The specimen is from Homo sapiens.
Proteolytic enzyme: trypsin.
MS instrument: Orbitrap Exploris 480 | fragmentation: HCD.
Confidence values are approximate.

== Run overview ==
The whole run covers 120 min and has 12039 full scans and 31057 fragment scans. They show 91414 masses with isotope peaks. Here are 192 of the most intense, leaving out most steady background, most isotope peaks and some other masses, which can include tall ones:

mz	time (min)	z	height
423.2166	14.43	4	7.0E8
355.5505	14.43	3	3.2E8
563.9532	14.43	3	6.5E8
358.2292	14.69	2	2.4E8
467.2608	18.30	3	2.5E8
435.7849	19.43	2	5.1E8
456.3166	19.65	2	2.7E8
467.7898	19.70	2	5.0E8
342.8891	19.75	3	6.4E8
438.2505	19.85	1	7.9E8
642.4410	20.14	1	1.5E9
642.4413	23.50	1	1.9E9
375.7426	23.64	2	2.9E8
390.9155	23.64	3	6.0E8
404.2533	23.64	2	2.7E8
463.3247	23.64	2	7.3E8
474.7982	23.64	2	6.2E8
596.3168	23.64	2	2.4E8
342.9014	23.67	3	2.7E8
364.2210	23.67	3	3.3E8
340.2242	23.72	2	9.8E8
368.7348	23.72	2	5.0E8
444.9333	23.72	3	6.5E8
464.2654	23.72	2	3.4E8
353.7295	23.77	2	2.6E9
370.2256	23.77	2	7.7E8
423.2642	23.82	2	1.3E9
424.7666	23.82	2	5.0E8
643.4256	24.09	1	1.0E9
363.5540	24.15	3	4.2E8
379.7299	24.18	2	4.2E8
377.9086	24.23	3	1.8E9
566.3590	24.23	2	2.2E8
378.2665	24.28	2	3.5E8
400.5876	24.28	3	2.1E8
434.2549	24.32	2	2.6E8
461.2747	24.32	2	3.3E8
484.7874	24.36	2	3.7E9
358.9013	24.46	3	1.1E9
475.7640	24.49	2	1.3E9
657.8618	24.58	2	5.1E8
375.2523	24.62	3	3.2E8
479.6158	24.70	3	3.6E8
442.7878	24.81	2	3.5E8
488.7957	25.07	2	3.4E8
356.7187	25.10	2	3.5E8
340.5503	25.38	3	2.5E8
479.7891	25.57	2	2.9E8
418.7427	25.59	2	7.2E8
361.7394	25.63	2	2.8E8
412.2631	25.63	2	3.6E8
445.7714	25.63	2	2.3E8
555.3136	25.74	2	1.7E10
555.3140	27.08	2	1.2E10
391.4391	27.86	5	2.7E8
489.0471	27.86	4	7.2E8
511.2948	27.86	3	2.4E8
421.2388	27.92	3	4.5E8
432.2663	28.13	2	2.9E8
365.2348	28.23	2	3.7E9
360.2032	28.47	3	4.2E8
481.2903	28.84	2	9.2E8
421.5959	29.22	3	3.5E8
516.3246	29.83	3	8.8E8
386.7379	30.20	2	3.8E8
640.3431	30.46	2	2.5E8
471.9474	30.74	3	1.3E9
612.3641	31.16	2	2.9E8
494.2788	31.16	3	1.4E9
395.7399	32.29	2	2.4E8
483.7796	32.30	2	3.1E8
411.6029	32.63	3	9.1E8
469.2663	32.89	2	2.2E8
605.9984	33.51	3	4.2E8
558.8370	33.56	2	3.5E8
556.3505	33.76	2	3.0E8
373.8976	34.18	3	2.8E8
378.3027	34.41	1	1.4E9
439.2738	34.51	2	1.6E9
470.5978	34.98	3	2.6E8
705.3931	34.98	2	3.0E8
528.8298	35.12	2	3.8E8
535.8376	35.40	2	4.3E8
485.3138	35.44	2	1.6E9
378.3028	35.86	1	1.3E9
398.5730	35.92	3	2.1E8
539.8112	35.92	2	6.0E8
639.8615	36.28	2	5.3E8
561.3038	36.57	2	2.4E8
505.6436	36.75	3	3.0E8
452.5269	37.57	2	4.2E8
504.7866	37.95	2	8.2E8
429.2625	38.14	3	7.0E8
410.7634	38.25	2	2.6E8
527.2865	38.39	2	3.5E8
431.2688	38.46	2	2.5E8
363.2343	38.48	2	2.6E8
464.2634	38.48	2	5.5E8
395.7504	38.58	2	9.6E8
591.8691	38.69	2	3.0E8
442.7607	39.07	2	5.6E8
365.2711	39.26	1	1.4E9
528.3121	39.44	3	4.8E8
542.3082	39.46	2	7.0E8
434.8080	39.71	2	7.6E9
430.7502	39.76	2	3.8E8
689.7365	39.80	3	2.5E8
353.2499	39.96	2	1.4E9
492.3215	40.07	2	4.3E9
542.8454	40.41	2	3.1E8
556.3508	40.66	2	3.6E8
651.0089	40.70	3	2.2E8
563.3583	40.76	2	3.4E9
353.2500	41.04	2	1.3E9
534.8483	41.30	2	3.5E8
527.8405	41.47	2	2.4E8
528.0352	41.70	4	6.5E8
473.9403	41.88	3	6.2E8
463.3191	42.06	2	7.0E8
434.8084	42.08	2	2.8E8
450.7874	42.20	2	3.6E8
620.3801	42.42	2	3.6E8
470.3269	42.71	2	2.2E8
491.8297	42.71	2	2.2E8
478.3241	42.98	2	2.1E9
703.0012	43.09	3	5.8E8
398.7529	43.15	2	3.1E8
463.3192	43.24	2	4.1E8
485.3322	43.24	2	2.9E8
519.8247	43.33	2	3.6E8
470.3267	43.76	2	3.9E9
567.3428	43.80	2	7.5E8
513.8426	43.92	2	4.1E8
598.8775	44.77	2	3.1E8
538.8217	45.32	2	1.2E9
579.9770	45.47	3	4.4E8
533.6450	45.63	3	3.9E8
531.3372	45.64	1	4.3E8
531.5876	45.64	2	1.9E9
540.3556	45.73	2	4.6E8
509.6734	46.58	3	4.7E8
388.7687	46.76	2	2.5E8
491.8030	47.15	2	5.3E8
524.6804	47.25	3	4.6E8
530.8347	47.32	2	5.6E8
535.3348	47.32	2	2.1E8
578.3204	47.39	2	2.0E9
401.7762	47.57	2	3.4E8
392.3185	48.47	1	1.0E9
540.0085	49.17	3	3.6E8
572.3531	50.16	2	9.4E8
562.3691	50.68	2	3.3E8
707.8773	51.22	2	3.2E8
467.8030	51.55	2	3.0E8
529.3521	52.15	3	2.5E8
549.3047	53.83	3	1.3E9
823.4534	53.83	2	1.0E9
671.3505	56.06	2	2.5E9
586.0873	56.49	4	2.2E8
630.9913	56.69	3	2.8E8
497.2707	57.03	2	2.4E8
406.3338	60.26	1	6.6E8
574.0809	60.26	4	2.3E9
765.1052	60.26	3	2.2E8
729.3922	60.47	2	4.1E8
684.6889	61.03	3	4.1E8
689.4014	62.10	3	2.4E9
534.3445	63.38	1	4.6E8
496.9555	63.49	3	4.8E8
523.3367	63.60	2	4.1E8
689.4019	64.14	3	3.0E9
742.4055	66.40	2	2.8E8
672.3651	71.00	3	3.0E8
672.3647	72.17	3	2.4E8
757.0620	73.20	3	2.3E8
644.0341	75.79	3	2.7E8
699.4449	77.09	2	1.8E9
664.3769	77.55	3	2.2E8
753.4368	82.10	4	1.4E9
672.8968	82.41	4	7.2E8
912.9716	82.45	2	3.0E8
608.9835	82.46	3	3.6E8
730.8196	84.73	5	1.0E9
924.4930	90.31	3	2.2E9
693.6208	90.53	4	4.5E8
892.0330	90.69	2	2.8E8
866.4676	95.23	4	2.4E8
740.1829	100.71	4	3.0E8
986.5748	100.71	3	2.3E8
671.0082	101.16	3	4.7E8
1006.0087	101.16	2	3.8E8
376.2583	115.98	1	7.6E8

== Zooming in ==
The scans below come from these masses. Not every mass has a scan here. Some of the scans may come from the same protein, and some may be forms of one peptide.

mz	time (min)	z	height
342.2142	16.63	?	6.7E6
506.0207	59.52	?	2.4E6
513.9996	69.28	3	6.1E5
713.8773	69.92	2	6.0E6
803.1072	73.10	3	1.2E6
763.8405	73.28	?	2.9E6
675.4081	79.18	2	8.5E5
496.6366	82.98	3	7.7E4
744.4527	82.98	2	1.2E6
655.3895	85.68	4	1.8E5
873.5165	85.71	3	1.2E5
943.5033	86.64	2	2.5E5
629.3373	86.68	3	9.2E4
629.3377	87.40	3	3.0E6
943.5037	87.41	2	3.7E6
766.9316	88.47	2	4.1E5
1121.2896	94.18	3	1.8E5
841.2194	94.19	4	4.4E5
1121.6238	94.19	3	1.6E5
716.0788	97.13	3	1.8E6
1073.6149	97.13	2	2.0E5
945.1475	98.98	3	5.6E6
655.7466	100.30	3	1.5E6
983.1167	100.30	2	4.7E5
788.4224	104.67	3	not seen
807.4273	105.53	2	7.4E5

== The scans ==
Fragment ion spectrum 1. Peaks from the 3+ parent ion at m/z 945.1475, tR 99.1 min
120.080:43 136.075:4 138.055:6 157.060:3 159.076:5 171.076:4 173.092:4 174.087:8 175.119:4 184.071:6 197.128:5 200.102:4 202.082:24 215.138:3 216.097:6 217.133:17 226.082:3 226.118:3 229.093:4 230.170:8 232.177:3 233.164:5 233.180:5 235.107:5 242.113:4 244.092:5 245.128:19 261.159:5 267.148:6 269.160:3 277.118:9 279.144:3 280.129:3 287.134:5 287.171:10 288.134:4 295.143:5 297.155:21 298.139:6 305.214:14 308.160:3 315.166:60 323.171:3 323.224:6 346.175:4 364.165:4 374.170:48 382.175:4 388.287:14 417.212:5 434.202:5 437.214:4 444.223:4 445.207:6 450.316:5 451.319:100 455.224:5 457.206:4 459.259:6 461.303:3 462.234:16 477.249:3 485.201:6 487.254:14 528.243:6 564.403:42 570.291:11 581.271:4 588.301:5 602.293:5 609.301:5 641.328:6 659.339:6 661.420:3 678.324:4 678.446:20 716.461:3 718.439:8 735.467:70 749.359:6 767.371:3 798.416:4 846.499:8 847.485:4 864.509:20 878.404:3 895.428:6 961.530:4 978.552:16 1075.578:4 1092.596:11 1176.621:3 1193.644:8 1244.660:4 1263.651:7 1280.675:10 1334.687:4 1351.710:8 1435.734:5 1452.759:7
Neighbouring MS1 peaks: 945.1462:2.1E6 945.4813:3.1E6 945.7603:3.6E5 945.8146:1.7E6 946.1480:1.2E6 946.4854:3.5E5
Best match: NSLFFSAQPFEITASTNNEGNLK[+304.2071]
Confidence: 99%
Protein: Apolipoprotein B-100 (APOB, P04114)
Fragment assignments: imm. F at 120.080 | int(SA) at 159.076 | int(TA) at 173.092 | a2 at 174.087 | b2-H2O at 184.071 | int(IT-H2O) at 197.128 | int(AQ) at 200.102 | b2 at 202.082 | int(IT) at 215.138 | int(TN) at 216.097 | int(PF-CO) at 217.133 | int(NE-H2O) at 226.082 | int(QP) at 226.118 | int(NN) at 229.093 | int(LF-CO) at 233.164 | int(FS) at 235.107 | int(NE) at 244.092 | int(PF) at 245.128 | int(LF) at 261.159 | int(FF-CO) at 267.148 | int(FE) at 277.118 | int(SAQ) at 287.134 | a3 at 287.171 | int(FF) at 295.143 | b3-H2O at 297.155 | b3-NH3 at 298.139 | whole tag at 305.214 | b3 at 315.166 | int(FFS-H2O) at 364.165 | int(PFE) at 374.170 | int(FFS) at 382.175 | int(FSAQ) at 434.202 | b4-H2O at 444.223 | b4-NH3 at 445.207 | y1 at 451.319 | b4 at 462.234 | int(PFEI) at 487.254 | y2 at 564.403 | int(PFEIT) at 588.301 | b5 at 609.301 | int(PFEITA) at 659.339 | y3-NH3 at 661.420 | b6-H2O at 678.324 | y3 at 678.446 | y4-NH3 at 718.439 | y4 at 735.467 | b7-H2O at 749.359 | b7 at 767.371 | y5-H2O at 846.499 | y5-NH3 at 847.485 | y5 at 864.509 | b8-NH3 at 878.404 | b8 at 895.428 | y6-NH3 at 961.530 | y6 at 978.552 | y7-NH3 at 1075.578 | y7 at 1092.596 | y8-NH3 at 1176.621 | y8 at 1193.644 | y9-NH3 at 1263.651 | y9 at 1280.675 | y10-NH3 at 1334.687 | y10 at 1351.710 | y11-NH3 at 1435.734 | y11 at 1452.759

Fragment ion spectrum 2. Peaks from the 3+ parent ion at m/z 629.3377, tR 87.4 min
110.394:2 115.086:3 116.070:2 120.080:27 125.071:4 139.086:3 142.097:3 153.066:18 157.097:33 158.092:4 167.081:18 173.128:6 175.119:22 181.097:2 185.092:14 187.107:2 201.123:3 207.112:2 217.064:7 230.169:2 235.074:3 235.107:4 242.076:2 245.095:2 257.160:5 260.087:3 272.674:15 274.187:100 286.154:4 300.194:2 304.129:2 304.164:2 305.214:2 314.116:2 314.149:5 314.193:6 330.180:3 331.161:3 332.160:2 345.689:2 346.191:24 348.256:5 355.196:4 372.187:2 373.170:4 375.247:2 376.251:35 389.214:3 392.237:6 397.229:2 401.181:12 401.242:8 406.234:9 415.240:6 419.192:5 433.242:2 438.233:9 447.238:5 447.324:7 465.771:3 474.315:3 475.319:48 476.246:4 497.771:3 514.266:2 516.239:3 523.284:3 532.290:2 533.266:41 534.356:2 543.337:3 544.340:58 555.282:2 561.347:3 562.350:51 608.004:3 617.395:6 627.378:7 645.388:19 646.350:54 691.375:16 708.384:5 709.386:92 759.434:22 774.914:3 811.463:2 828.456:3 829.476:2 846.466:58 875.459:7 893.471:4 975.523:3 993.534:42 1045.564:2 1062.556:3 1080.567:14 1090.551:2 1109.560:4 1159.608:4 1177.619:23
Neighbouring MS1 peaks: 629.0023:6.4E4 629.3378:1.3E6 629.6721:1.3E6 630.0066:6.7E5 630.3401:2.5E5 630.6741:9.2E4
Best match: [+304.2071]-AVSM[+15.9949]PSFSILGSDVR
Confidence: 99%
Protein: Apolipoprotein B-100 (APOB, P04114)
Fragment assignments: imm. F at 120.080 | int(PS-CO) at 157.097 | y1-NH3 at 158.092 | int(PS-H2O) at 167.081 | int(SI-CO) at 173.128 | y1 at 175.119 | int(PS) at 185.092 | int(VS) at 187.107 | int(SI) at 201.123 | int(SF-CO) at 207.112 | int(SM[+15.9949]-H2O) at 217.064 | int(SM[+15.9949]) at 235.074 | int(SF) at 235.107 | int(GSD-H2O) at 242.076 | int(M[+15.9949]P) at 245.095 | y2-NH3 at 257.160 | int(GSD) at 260.087 | y2 at 274.187 | whole tag at 305.214 | int(PSF-H2O) at 314.149 | int(PSF) at 332.160 | a1 at 348.256 | y3-NH3 at 372.187 | int(LGSD) at 373.170 | b1 at 376.251 | y3 at 389.214 | int(PSFS) at 419.192 | a2 at 447.324 | b2 at 475.319 | y4 at 476.246 | y5-NH3 at 516.239 | y5 at 533.266 | a3 at 534.356 | b3-H2O at 544.340 | b3 at 562.350 | prec-CH4SO(3+) at 608.004 | b4-CH4SO at 645.388 | y6 at 646.350 | b4-H2O at 691.375 | b4 at 709.386 | y7 at 759.434 | y8-H2O at 828.456 | b6-CH4SO at 829.476 | y8 at 846.466 | b6-H2O at 875.459 | b6 at 893.471 | y9-H2O at 975.523 | y9 at 993.534 | y10-H2O at 1062.556 | y10 at 1080.567 | b8-H2O at 1109.560 | y11-H2O at 1159.608 | y11 at 1177.619

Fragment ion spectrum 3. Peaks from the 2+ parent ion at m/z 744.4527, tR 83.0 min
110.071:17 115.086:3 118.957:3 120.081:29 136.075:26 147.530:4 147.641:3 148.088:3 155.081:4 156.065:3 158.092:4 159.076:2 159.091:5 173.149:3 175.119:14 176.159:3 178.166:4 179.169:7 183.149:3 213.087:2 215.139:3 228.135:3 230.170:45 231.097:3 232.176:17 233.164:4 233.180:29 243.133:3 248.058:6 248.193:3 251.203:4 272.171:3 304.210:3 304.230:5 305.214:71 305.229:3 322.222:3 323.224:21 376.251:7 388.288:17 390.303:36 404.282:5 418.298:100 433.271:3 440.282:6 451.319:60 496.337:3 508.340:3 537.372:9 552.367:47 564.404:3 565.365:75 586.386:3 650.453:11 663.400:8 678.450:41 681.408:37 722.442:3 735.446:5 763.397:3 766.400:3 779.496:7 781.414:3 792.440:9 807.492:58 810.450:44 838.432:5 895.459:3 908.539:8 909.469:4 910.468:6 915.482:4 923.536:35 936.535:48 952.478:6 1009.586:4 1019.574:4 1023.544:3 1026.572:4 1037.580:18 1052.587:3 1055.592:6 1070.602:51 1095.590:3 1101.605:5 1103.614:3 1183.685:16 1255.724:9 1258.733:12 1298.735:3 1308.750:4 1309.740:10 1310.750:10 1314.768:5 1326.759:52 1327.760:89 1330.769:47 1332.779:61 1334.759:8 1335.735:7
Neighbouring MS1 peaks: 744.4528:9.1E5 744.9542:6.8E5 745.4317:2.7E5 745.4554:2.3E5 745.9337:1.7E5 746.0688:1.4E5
Best match: [+304.2071]-LFLEETK[+304.2071]
Confidence: 99%
Protein: Apolipoprotein B-100 (APOB, P04114)
Fragment assignments: imm. F at 120.081 | int(ET-H2O) at 213.087 | int(LE-CO) at 215.139 | int(ET) at 231.097 | int(LE) at 243.133 | whole tag at 305.214 | a1 at 390.303 | b1 at 418.298 | y1 at 451.319 | a2 at 537.372 | y2 at 552.367 | b2 at 565.365 | a3 at 650.453 | y3-H2O at 663.400 | b3 at 678.450 | y3 at 681.408 | prec-H2O(2+) at 735.446 | a4 at 779.496 | y4-H2O at 792.440 | b4 at 807.492 | y4 at 810.450 | a5 at 908.539 | y5 at 923.536 | b5 at 936.535 | a6 at 1009.586 | b6-H2O at 1019.574 | b6 at 1037.580 | y6-H2O at 1052.587 | y6 at 1070.602

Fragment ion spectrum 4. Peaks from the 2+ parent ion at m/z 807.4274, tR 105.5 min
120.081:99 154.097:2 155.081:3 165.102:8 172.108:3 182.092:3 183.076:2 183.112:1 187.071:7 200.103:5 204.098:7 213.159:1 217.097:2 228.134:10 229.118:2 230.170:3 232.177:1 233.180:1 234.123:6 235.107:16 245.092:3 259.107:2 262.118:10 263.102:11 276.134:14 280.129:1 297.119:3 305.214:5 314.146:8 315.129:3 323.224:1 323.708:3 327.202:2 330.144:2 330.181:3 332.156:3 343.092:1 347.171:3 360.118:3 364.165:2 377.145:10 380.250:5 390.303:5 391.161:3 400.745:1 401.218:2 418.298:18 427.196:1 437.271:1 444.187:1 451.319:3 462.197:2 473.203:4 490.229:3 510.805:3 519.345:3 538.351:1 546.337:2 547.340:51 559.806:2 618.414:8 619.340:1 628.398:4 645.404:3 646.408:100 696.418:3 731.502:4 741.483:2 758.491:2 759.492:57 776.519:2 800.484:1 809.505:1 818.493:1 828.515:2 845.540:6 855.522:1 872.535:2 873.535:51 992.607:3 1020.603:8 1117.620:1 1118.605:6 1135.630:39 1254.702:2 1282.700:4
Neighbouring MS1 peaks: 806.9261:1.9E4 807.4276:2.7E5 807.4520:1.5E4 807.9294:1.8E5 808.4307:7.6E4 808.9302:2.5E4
Best match: [+304.2071]-LEVLNFDFQAN
Confidence: 99%
Protein: Apolipoprotein B-100 (APOB, P04114)
Fragment assignments: imm. F at 120.081 | int(QA-CO) at 172.108 | y2-NH3 at 187.071 | int(QA) at 200.103 | y2 at 204.098 | int(VL) at 213.159 | int(LN) at 228.134 | int(EV) at 229.118 | int(NF-CO) at 234.123 | int(FD-CO) at 235.107 | int(NF) at 262.118 | int(FD) at 263.102 | int(FQ) at 276.134 | whole tag at 305.214 | y3-H2O at 314.146 | y3-NH3 at 315.129 | int(VLN) at 327.202 | y3 at 332.156 | int(FQA) at 347.171 | int(NFD) at 377.145 | a1 at 390.303 | int(DFQ) at 391.161 | b1 at 418.298 | y4-NH3 at 462.197 | int(LNFD) at 490.229 | a2 at 519.345 | b2 at 547.340 | a3 at 618.414 | b3-H2O at 628.398 | b3 at 646.408 | a4 at 731.502 | b4-H2O at 741.483 | b4 at 759.492 | a5 at 845.540 | b5-H2O at 855.522 | b5 at 873.535 | a6 at 992.607 | b6 at 1020.603 | b7-H2O at 1117.620 | b7-NH3 at 1118.605 | b7 at 1135.630 | a8 at 1254.702 | b8 at 1282.700

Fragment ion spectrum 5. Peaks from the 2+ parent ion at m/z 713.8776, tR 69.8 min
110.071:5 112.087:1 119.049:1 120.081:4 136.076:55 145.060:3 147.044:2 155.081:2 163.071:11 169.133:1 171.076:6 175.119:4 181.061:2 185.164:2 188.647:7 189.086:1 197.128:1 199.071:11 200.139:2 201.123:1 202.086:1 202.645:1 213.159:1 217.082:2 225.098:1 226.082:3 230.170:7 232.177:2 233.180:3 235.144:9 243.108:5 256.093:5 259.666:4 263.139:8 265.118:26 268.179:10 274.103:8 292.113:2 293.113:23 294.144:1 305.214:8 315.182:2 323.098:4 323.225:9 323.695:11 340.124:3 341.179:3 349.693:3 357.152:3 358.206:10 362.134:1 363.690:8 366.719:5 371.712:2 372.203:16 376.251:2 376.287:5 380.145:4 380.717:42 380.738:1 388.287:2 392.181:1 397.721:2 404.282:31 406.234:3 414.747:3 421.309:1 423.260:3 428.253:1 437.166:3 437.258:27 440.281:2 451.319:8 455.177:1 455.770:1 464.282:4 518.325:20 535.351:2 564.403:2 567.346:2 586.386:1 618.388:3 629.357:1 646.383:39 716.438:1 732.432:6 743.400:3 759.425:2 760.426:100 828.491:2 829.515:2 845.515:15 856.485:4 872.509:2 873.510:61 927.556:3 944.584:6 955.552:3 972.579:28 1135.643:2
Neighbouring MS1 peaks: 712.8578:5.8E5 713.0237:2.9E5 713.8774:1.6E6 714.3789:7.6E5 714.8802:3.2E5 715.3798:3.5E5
Best match: [+304.2071]-VNQNLVYESG
Confidence: 99%
Protein: Apolipoprotein B-100 (APOB, P04114)
Fragment assignments: imm. Y at 136.076 | y2-H2O at 145.060 | y2 at 163.071 | int(LV-CO) at 185.164 | int(ES-CO) at 189.086 | int(ES-H2O) at 199.071 | int(LV) at 213.159 | int(ES) at 217.082 | int(VY-CO) at 235.144 | int(NQ) at 243.108 | int(VY) at 263.139 | int(YE-CO) at 265.118 | y3-H2O at 274.103 | y3 at 292.113 | int(YE) at 293.113 | whole tag at 305.214 | int(NQN) at 357.152 | int(YES-H2O) at 362.134 | a1 at 376.287 | int(YES) at 380.145 | int(VYE) at 392.181 | b1 at 404.282 | y4-H2O at 437.166 | y4 at 455.177 | b2 at 518.325 | a3 at 618.388 | b3-NH3 at 629.357 | b3 at 646.383 | a4 at 732.432 | b4-NH3 at 743.400 | b4 at 760.426 | a5 at 845.515 | b5-NH3 at 856.485 | b5 at 873.510 | a6 at 944.584 | b6-NH3 at 955.552 | b6 at 972.579 | b7 at 1135.643

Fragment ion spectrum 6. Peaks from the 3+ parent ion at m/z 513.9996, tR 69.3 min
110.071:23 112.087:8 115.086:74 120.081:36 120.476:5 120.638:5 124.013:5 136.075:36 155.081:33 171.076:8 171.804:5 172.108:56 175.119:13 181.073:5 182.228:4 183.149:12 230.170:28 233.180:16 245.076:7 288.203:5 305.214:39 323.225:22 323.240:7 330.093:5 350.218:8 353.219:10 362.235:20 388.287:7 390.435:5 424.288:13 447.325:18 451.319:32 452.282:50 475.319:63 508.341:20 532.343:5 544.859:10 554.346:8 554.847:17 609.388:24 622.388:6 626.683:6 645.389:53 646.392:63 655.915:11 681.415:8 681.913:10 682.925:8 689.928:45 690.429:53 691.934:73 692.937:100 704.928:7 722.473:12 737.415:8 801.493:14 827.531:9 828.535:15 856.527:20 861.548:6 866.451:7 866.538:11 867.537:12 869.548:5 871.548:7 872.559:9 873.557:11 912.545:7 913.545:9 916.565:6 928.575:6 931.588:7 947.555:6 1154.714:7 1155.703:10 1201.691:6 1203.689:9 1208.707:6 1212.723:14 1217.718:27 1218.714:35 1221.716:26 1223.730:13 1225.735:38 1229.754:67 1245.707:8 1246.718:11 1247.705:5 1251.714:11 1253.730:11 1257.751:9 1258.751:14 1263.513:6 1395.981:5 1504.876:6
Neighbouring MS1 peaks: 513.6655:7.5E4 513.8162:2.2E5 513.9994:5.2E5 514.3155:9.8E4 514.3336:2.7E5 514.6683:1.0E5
Best match: [+304.2071]-FPLRLTGK[+304.2071]
Confidence: 85%
Protein: Apolipoprotein B-100 (APOB, P04114)
Fragment assignments: imm. R-NH3 at 112.087 | imm. F at 120.081 | whole tag at 305.214 | a1 at 424.288 | y1 at 451.319 | b1 at 452.282 | y2 at 508.341 | y7(2+) at 544.859 | y3 at 609.388 | y4 at 722.473 | b4-NH3 at 801.493 | y5-NH3 at 861.548

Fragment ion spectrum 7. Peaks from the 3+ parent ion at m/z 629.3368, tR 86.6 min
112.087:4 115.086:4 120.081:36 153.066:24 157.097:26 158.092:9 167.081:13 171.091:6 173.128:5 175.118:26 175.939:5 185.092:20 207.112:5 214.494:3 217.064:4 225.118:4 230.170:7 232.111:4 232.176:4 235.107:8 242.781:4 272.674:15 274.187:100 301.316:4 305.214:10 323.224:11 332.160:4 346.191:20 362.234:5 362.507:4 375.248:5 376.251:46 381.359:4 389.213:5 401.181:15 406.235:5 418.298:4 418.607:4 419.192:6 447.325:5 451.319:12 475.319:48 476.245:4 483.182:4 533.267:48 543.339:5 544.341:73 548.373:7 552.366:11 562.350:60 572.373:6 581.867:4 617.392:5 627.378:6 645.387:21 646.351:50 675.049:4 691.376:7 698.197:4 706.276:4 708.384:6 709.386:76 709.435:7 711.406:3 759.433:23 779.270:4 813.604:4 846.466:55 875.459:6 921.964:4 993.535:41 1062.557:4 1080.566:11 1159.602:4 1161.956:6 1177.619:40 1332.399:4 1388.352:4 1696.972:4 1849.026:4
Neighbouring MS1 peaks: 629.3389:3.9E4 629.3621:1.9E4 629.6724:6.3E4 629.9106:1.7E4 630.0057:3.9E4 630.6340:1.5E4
Same precursor as scan 2. Shared peaks include that scan's y4, y5, y6, y7, y8, y9, y10 and y11.
Best match: [+304.2071]-AVSM[+15.9949]PSFSILGSDVR
Confidence: 99%
Protein: Apolipoprotein B-100 (APOB, P04114)
Fragment assignments: imm. R-NH3 at 112.087 | imm. F at 120.081 | int(PS-CO) at 157.097 | y1-NH3 at 158.092 | int(PS-H2O) at 167.081 | y1 at 175.118 | int(PS) at 185.092 | int(SF-CO) at 207.112 | int(SF) at 235.107 | y2 at 274.187 | whole tag at 305.214 | int(PSF) at 332.160 | b1 at 376.251 | y3 at 389.213 | int(PSFS) at 419.192 | a2 at 447.325 | b2 at 475.319 | y4 at 476.245 | y5 at 533.267 | b3-H2O at 544.341 | b3 at 562.350 | b4-CH4SO at 645.387 | y6 at 646.351 | b4-H2O at 691.376 | b4 at 709.386 | y7 at 759.433 | y8 at 846.466 | b6-H2O at 875.459 | y9 at 993.535 | y10-H2O at 1062.557 | y10 at 1080.566 | y11-H2O at 1159.602 | y11 at 1177.619

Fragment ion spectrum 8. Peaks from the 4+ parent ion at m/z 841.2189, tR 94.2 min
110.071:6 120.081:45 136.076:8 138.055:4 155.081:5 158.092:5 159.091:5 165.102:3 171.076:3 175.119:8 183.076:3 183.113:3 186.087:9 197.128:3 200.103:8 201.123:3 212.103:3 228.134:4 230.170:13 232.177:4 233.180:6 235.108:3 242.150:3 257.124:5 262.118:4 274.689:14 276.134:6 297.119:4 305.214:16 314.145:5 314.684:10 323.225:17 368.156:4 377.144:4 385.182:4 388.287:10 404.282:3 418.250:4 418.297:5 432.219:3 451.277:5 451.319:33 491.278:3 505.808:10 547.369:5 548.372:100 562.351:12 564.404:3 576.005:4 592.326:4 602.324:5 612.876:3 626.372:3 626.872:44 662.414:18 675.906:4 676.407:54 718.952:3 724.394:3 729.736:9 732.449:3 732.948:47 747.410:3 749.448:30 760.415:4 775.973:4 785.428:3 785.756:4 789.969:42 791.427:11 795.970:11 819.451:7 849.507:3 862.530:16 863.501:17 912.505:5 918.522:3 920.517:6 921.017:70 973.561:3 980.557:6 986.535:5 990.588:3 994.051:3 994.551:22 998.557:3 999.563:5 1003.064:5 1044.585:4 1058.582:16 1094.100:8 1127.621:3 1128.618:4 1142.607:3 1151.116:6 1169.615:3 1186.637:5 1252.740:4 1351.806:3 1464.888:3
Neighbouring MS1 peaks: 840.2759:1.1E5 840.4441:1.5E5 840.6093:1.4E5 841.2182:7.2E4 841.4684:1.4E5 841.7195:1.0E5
Best match: [+304.2071]-GESK[+304.2071]LEVLNFDFQANAQLSNPK[+304.2071]
Confidence: 99%
Protein: Apolipoprotein B-100 (APOB, P04114)
Fragment assignments: imm. F at 120.081 | int(AN-CO) at 158.092 | int(LS-H2O) at 183.113 | int(AN) at 186.087 | int(QA) at 200.103 | int(LS) at 201.123 | int(NP) at 212.103 | int(LN) at 228.134 | int(QL) at 242.150 | int(ANA) at 257.124 | int(NF) at 262.118 | y2(2+) at 274.689 | int(FQ) at 276.134 | whole tag at 305.214 | int(QAN) at 314.145 | int(NFD) at 377.144 | int(QANA) at 385.182 | y1 at 451.319 | b2 at 491.278 | b4(2+) at 505.808 | y2 at 548.372 | b5(2+) at 562.351 | b6(2+) at 626.872 | y3 at 662.414 | b7(2+) at 676.407 | b8(2+) at 732.948 | y4 at 749.448 | b9(2+) at 789.969 | y5 at 862.530 | b10(2+) at 863.501 | b11-NH3(2+) at 912.505 | b11(2+) at 921.017 | y6-NH3 at 973.561 | y6 at 990.588 | b12(2+) at 994.551 | b13(2+) at 1058.582 | b14(2+) at 1094.100 | b15-NH3(2+) at 1142.607 | b15(2+) at 1151.116 | b16(2+) at 1186.637 | b6 at 1252.740 | b7 at 1351.806 | b8 at 1464.888

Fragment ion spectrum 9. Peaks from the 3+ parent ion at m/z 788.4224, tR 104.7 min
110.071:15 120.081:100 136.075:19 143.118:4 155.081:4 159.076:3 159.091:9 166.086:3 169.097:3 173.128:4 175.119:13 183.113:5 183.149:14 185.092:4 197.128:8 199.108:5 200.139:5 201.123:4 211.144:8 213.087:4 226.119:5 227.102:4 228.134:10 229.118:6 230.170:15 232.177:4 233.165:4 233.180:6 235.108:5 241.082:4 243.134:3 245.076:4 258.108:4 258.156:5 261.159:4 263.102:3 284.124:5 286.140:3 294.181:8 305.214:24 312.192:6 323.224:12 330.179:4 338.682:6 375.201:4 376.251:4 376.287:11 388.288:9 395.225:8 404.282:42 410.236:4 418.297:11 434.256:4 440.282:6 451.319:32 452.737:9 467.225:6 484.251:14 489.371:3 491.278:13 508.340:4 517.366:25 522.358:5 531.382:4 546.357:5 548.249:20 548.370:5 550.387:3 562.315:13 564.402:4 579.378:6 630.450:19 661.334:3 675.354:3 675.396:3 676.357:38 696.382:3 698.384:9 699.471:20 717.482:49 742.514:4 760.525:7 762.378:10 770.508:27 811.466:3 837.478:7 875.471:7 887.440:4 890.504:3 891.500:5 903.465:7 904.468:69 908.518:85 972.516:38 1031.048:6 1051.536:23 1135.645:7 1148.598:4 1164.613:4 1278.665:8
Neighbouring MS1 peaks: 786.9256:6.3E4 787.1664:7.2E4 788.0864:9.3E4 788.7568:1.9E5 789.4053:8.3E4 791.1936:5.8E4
Best match: [+304.2071]-GEANLDFLNIPLTIPEM[+15.9949]R
Confidence: 90%
Could also be: [+304.2071]-GEANLDFLNIPLTIP[+15.9949]EMR (10%)
The site of the modification is ambiguous.
Protein: Apolipoprotein B-100 (APOB, P04114)
Fragment assignments (first sequence): imm. F at 120.081 | y1 at 175.119 | y2-CH4SO at 258.156 | int(PLT-H2O) at 294.181 | whole tag at 305.214 | int(PLT) at 312.192 | int(FLN) at 375.201 | y4-CH4SO at 484.251 | b2 at 491.278 | y4 at 548.249 | b3 at 562.315 | y5 at 661.334 | b4 at 676.357 | y6-CH4SO at 698.384 | y6 at 762.378 | y7-CH4SO at 811.466 | y7 at 875.471 | b6-NH3 at 887.440 | b6 at 904.468 | y8-CH4SO at 908.518 | y8 at 972.516 | b7 at 1051.536 | y10-CH4SO at 1135.645 | b8 at 1164.613 | b9 at 1278.665

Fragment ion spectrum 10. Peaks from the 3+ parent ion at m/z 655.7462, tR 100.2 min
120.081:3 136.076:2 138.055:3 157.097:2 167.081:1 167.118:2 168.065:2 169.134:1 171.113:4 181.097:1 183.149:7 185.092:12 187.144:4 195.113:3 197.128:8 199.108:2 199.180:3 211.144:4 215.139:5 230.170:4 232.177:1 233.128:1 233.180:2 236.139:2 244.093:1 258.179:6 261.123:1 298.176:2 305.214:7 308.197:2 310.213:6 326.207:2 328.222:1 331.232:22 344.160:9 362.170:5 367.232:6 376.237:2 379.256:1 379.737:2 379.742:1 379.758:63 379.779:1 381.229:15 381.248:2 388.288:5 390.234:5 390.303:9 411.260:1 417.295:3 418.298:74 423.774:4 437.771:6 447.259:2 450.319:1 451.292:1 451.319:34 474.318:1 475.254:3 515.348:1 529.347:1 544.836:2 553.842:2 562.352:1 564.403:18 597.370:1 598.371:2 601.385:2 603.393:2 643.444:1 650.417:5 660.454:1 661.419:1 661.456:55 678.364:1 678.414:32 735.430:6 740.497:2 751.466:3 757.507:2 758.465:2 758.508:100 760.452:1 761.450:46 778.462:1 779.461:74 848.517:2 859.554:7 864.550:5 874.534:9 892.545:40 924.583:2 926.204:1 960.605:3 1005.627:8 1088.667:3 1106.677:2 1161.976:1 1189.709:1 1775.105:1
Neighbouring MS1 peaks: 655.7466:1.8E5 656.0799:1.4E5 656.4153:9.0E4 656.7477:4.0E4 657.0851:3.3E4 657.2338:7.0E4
Best match: [+304.2071]-LPYTIITTPPLK[+304.2071]
Confidence: 99%
Protein: Apolipoprotein B-100 (APOB, P04114)
Fragment assignments: imm. Y at 136.076 | int(PP-CO) at 167.118 | int(TP-CO) at 171.113 | int(TP-H2O) at 181.097 | int(PL-CO) at 183.149 | int(TI-CO) at 187.144 | int(PP) at 195.113 | int(TI-H2O) at 197.128 | int(TP) at 199.108 | int(PL) at 211.144 | int(TI) at 215.139 | int(PY-CO) at 233.128 | int(PY) at 261.123 | whole tag at 305.214 | int(PPL) at 308.197 | int(TII-H2O) at 310.213 | int(TII) at 328.222 | y3(2+) at 331.232 | int(PYT-H2O) at 344.160 | int(PYT) at 362.170 | y4(2+) at 379.758 | a1 at 390.303 | b1 at 418.298 | y1 at 451.319 | int(PYTI) at 475.254 | b2 at 515.348 | y2 at 564.403 | y3-H2O at 643.444 | a3 at 650.417 | y3 at 661.456 | b3 at 678.414 | y4-H2O at 740.497 | a4 at 751.466 | y4 at 758.508 | b4-H2O at 761.450 | b4 at 779.461 | y5 at 859.554 | a5 at 864.550 | b5-H2O at 874.534 | b5 at 892.545 | y6 at 960.605 | b6 at 1005.627 | b7-H2O at 1088.667 | b7 at 1106.677 | b8-H2O at 1189.709

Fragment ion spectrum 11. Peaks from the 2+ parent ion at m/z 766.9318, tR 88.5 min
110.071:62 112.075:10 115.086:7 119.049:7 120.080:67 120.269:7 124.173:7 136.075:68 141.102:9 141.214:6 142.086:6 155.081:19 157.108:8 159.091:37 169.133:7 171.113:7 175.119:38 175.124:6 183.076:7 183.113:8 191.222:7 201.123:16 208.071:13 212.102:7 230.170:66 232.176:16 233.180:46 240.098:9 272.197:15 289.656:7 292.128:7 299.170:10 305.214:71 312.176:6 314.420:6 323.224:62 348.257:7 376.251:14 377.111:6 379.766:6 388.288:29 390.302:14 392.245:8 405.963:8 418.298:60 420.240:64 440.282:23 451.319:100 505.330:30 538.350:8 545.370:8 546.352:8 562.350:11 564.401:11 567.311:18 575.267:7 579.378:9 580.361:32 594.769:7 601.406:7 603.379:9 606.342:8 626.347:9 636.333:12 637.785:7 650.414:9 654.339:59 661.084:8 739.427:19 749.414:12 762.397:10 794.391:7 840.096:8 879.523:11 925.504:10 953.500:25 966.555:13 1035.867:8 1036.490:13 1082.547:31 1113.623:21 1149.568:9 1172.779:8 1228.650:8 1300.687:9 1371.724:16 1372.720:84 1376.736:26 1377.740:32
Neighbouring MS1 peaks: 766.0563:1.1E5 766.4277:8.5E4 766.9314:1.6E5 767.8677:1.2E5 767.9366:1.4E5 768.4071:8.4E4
Best match: [+304.2071]-DFSLWEK[+304.2071]
Confidence: 95%
Protein: Apolipoprotein B-100 (APOB, P04114)
Fragment assignments: imm. F at 120.080 | imm. W at 159.091 | whole tag at 305.214 | a1 at 392.245 | b1 at 420.240 | y1 at 451.319 | y2-H2O at 562.350 | b2 at 567.311 | y2 at 580.361 | a3 at 626.347 | b3-H2O at 636.333 | b3 at 654.339 | b4-H2O at 749.414 | y4 at 879.523 | a5 at 925.504 | b5 at 953.500 | y5 at 966.555 | b6 at 1082.547 | y6 at 1113.623

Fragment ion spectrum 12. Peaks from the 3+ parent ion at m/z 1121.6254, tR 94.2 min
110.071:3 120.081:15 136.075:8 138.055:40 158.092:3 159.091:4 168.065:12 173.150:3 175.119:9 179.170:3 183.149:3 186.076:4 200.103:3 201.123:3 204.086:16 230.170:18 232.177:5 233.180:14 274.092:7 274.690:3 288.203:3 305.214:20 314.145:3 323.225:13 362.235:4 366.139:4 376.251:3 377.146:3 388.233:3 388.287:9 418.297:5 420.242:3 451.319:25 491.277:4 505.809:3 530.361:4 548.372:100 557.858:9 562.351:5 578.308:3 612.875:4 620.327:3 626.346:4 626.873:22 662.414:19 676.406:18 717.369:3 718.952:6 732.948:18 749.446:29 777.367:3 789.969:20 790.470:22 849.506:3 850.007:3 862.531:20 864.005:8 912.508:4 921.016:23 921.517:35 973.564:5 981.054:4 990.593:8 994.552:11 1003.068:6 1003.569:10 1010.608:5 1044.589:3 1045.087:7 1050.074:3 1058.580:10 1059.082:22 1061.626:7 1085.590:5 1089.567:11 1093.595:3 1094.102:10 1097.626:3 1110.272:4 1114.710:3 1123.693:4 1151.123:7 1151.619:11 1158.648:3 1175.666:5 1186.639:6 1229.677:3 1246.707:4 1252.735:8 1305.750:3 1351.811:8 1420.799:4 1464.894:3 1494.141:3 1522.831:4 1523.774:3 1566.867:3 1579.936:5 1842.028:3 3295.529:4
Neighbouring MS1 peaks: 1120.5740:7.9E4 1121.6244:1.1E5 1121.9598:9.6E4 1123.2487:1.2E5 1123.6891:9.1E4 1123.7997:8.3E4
Best match: [+304.2071]-GESK[+304.2071]LEVLNFDFQANAQLSNPK[+304.2071] with an M+1 precursor
Confidence: 99%
Protein: Apolipoprotein B-100 (APOB, P04114)
Fragment assignments: imm. F at 120.081 | int(QA) at 200.103 | int(LS) at 201.123 | y2(2+) at 274.690 | whole tag at 305.214 | int(QAN) at 314.145 | b1 at 362.235 | int(NFD) at 377.146 | y1 at 451.319 | b2 at 491.277 | b4(2+) at 505.809 | y2-H2O at 530.361 | y2 at 548.372 | b5(2+) at 562.351 | b3 at 578.308 | b6(2+) at 626.873 | y3 at 662.414 | b7(2+) at 676.406 | b8(2+) at 732.948 | y4 at 749.446 | b9(2+) at 789.969 | b9(2+) 13C at 790.470 | y5 at 862.531 | b11-NH3(2+) at 912.508 | b11(2+) at 921.016 | b11(2+) 13C at 921.517 | y6-NH3 at 973.564 | y6 at 990.593 | b12(2+) at 994.552 | b4 at 1010.608 | y7-NH3 at 1044.589 | b13-NH3(2+) at 1050.074 | b13(2+) at 1058.580 | b13(2+) 13C at 1059.082 | y7 at 1061.626 | b14-NH3(2+) at 1085.590 | b14(2+) at 1094.102 | b5 at 1123.693 | b15(2+) at 1151.123 | b15(2+) 13C at 1151.619 | y8-NH3 at 1158.648 | y8 at 1175.666 | b16(2+) at 1186.639 | y9-NH3 at 1229.677 | y9 at 1246.707 | b6 at 1252.735 | b7 at 1351.811 | b8 at 1464.894

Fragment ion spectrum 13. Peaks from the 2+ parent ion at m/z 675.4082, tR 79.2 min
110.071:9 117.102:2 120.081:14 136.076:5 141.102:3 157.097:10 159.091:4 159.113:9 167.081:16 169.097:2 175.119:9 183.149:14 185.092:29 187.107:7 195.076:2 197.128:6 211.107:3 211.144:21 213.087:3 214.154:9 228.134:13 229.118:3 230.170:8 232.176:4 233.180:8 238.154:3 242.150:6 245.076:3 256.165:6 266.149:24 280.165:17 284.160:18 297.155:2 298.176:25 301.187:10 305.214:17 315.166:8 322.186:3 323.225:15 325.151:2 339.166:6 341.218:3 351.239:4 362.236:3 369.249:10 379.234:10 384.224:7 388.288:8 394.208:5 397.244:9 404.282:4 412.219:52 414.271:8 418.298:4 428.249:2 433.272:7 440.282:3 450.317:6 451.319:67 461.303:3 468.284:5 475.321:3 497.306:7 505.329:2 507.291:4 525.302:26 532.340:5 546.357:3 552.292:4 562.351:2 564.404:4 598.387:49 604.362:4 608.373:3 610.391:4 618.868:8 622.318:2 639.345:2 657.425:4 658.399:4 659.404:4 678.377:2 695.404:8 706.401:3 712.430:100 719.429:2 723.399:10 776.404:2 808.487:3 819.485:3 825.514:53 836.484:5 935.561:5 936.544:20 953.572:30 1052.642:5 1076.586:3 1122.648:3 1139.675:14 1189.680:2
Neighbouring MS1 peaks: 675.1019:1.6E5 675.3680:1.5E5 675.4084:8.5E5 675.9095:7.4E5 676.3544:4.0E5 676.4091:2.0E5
Best match: IPSVQINFK[+304.2071]
Confidence: 99%
Protein: Apolipoprotein B-100 (APOB, P04114)
Fragment assignments: imm. F at 120.081 | int(PS-CO) at 157.097 | int(SV-CO) at 159.113 | int(PS-H2O) at 167.081 | int(SV-H2O) at 169.097 | a2 at 183.149 | int(PS) at 185.092 | int(SV) at 187.107 | b2 at 211.144 | int(QI-CO) at 214.154 | int(VQ) at 228.134 | int(QI) at 242.150 | int(PSV-H2O) at 266.149 | b3-H2O at 280.165 | int(PSV) at 284.160 | int(SVQ-H2O) at 297.155 | b3 at 298.176 | whole tag at 305.214 | int(SVQ) at 315.166 | int(VQI) at 341.218 | a4 at 369.249 | b4-H2O at 379.234 | b4 at 397.244 | int(PSVQ) at 412.219 | int(SVQI) at 428.249 | y1 at 451.319 | a5 at 497.306 | b5-H2O at 507.291 | b5 at 525.302 | y2 at 598.387 | y8(2+) at 618.868 | int(PSVQIN) at 639.345 | y3-NH3 at 695.404 | y3 at 712.430 | y4-NH3 at 808.487 | y4 at 825.514 | y5-NH3 at 936.544 | y5 at 953.572 | y6 at 1052.642 | y7-NH3 at 1122.648 | y7 at 1139.675

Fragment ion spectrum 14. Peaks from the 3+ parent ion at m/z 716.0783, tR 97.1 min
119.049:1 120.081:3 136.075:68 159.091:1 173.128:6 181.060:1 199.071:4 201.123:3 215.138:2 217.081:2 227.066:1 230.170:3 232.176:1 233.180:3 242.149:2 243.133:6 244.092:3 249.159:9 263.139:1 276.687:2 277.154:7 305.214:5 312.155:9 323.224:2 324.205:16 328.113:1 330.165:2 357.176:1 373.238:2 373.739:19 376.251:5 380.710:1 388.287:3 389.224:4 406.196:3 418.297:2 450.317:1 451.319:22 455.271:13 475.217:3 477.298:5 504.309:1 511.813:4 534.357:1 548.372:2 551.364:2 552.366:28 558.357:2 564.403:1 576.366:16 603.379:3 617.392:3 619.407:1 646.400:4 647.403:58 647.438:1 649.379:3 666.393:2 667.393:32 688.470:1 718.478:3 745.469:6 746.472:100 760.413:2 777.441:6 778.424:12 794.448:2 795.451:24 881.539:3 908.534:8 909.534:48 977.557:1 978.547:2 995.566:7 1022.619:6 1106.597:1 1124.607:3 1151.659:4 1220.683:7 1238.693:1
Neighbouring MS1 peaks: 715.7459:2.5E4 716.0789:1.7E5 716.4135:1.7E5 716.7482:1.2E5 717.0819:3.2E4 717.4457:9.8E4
Best match: [+304.2071]-ATVAVYLESLQDTK[+304.2071]
Confidence: 99%
Protein: Apolipoprotein B-100 (APOB, P04114)
Fragment assignments: imm. Y at 136.075 | int(TV-CO) at 173.128 | int(ES-H2O) at 199.071 | int(TV) at 201.123 | int(LE-CO) at 215.138 | int(ES) at 217.081 | int(LQ) at 242.149 | int(LE) at 243.133 | int(QD) at 244.092 | int(YL-CO) at 249.159 | int(VY) at 263.139 | y2(2+) at 276.687 | int(YL) at 277.154 | whole tag at 305.214 | int(LES-H2O) at 312.155 | int(LES) at 330.165 | int(LQD) at 357.176 | b1 at 376.251 | y4-H2O(2+) at 389.224 | int(YLE) at 406.196 | y1 at 451.319 | b2 at 477.298 | y2-H2O at 534.357 | a3 at 548.372 | y2 at 552.366 | b3-H2O at 558.357 | b3 at 576.366 | a4 at 619.407 | b4 at 647.403 | y3-H2O at 649.379 | y3 at 667.393 | a5 at 718.478 | b5 at 746.472 | y4-H2O at 777.441 | y4-NH3 at 778.424 | y4 at 795.451 | a6 at 881.539 | y5 at 908.534 | b6 at 909.534 | y6-H2O at 977.557 | y6-NH3 at 978.547 | y6 at 995.566 | b7 at 1022.619 | y7-H2O at 1106.597 | y7 at 1124.607 | b8 at 1151.659 | b9-H2O at 1220.683 | b9 at 1238.693

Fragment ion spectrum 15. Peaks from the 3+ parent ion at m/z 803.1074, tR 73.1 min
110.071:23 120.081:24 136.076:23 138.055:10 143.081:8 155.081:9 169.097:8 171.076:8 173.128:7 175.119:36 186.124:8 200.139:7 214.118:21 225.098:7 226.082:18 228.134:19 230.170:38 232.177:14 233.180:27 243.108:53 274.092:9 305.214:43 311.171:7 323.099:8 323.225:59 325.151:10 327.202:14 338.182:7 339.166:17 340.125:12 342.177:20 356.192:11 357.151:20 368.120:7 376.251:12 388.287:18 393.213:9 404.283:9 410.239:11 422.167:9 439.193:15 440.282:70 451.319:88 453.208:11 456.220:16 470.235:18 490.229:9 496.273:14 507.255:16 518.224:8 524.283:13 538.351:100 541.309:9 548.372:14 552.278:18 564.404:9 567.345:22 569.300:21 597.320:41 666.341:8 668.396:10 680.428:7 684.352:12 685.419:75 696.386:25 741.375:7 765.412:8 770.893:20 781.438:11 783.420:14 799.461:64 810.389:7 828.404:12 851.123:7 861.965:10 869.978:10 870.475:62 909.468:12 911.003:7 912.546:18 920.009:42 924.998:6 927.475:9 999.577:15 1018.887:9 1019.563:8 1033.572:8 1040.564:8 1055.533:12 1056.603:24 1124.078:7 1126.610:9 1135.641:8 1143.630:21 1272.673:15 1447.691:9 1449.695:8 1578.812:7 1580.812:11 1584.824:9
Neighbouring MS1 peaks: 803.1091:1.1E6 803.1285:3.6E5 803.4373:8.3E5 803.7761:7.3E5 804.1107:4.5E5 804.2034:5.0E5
Compared with scan 5, this peptide measures about 980.56 Da heavier. The peaks in common include scan 5's b1 and b7. Moved by the same mass: scan 5's y2 to 1143.630 (y8 here), y3 to 1272.673 (y9 here).
Best match: [+304.2071]-VNQNLVYESGSLNFSK[+304.2071]
Confidence: 99%
Protein: Apolipoprotein B-100 (APOB, P04114)
Fragment assignments: imm. F at 120.081 | imm. Y at 136.076 | whole tag at 305.214 | int(NLV) at 327.202 | int(QNL) at 356.192 | int(NQN) at 357.151 | b1 at 404.283 | y1 at 451.319 | int(NQNL) at 470.235 | y2 at 538.351 | y3-NH3 at 668.396 | y3 at 685.419 | y4 at 799.461 | y5 at 912.546 | y6 at 999.577 | y7 at 1056.603 | y8-NH3 at 1126.610 | b7 at 1135.641 | y8 at 1143.630 | y9 at 1272.673

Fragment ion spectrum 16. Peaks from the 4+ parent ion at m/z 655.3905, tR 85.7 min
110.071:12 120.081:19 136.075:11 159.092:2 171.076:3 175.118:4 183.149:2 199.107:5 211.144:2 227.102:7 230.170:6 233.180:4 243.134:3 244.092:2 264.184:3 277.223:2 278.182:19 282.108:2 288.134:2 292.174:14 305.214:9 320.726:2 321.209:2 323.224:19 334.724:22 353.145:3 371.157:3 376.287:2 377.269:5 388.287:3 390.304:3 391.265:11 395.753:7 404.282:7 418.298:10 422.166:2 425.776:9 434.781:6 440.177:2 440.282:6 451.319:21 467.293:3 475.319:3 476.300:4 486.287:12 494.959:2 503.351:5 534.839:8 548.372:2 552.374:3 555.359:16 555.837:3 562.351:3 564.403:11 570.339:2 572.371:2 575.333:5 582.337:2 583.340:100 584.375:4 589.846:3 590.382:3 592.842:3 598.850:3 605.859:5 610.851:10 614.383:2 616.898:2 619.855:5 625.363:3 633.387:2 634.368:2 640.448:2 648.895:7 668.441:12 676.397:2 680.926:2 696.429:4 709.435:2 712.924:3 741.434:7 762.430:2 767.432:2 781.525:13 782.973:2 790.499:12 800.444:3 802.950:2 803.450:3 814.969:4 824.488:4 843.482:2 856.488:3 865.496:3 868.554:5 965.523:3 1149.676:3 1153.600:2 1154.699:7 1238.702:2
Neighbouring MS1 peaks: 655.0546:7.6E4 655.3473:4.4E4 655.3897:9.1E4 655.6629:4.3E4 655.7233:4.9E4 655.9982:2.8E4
Best match: [+304.2071]-M[+15.9949]K[+304.2071]ALVEQGFTVPEIK[+304.2071]
Confidence: 99%
Protein: Apolipoprotein B-100 (APOB, P04114)
Fragment assignments: imm. F at 120.081 | whole tag at 305.214 | y4(2+) at 395.753 | y1 at 451.319 | b4(2+) at 534.839 | y2 at 564.403 | b5(2+) at 584.375 | b6(2+) at 648.895 | b7(2+) at 712.924 | b8(2+) at 741.434 | y11-NH3(2+) at 767.432 | y4 at 790.499 | b9(2+) at 814.969 | b10-H2O(2+) at 856.488 | b10(2+) at 865.496

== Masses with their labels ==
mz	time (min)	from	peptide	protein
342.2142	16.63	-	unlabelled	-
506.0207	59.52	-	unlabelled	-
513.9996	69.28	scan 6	[+304.2071]-FPLRLTGK[+304.2071]	APOB
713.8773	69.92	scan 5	[+304.2071]-VNQNLVYESG	APOB
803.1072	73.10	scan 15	[+304.2071]-VNQNLVYESGSLNFSK[+304.2071]	APOB
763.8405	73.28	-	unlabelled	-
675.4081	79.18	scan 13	IPSVQINFK[+304.2071]	APOB
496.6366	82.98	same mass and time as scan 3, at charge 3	[+304.2071]-LFLEETK[+304.2071]	APOB
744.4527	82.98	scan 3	[+304.2071]-LFLEETK[+304.2071]	APOB
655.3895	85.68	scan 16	[+304.2071]-M[+15.9949]K[+304.2071]ALVEQGFTVPEIK[+304.2071]	APOB
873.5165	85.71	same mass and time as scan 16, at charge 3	[+304.2071]-M[+15.9949]K[+304.2071]ALVEQGFTVPEIK[+304.2071]	APOB
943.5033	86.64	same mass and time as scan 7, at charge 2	[+304.2071]-AVSM[+15.9949]PSFSILGSDVR	APOB
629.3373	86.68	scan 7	[+304.2071]-AVSM[+15.9949]PSFSILGSDVR	APOB
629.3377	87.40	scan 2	[+304.2071]-AVSM[+15.9949]PSFSILGSDVR	APOB
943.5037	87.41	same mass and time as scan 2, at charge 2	[+304.2071]-AVSM[+15.9949]PSFSILGSDVR	APOB
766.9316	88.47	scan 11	[+304.2071]-DFSLWEK[+304.2071]	APOB
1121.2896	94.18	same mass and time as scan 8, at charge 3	[+304.2071]-GESK[+304.2071]LEVLNFDFQANAQLSNPK[+304.2071]	APOB
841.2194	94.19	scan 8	[+304.2071]-GESK[+304.2071]LEVLNFDFQANAQLSNPK[+304.2071]	APOB
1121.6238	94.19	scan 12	[+304.2071]-GESK[+304.2071]LEVLNFDFQANAQLSNPK[+304.2071] with an M+1 precursor	APOB
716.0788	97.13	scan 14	[+304.2071]-ATVAVYLESLQDTK[+304.2071]	APOB
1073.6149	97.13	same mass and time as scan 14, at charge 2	[+304.2071]-ATVAVYLESLQDTK[+304.2071]	APOB
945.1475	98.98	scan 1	NSLFFSAQPFEITASTNNEGNLK[+304.2071]	APOB
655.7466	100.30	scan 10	[+304.2071]-LPYTIITTPPLK[+304.2071]	APOB
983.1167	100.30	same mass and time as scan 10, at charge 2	[+304.2071]-LPYTIITTPPLK[+304.2071]	APOB
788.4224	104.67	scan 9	[+304.2071]-GEANLDFLNIPLTIPEM[+15.9949]R (site uncertain)	APOB
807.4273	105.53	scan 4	[+304.2071]-LEVLNFDFQAN	APOB

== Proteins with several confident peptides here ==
- Scans 1, 2, 3, 4, 5, 6, 7, 8, 9, 10, 11, 12, 13, 14, 15 and 16: 14 peptides of Apolipoprotein B-100 (APOB, P04114). These scans cover residues 2468-2488, 2577-2591, 2626-2634, 2797-2818, 2970-2985, 3035-3057, 3060-3067, 3119-3155 and 3277-3291 of its 4563 residues.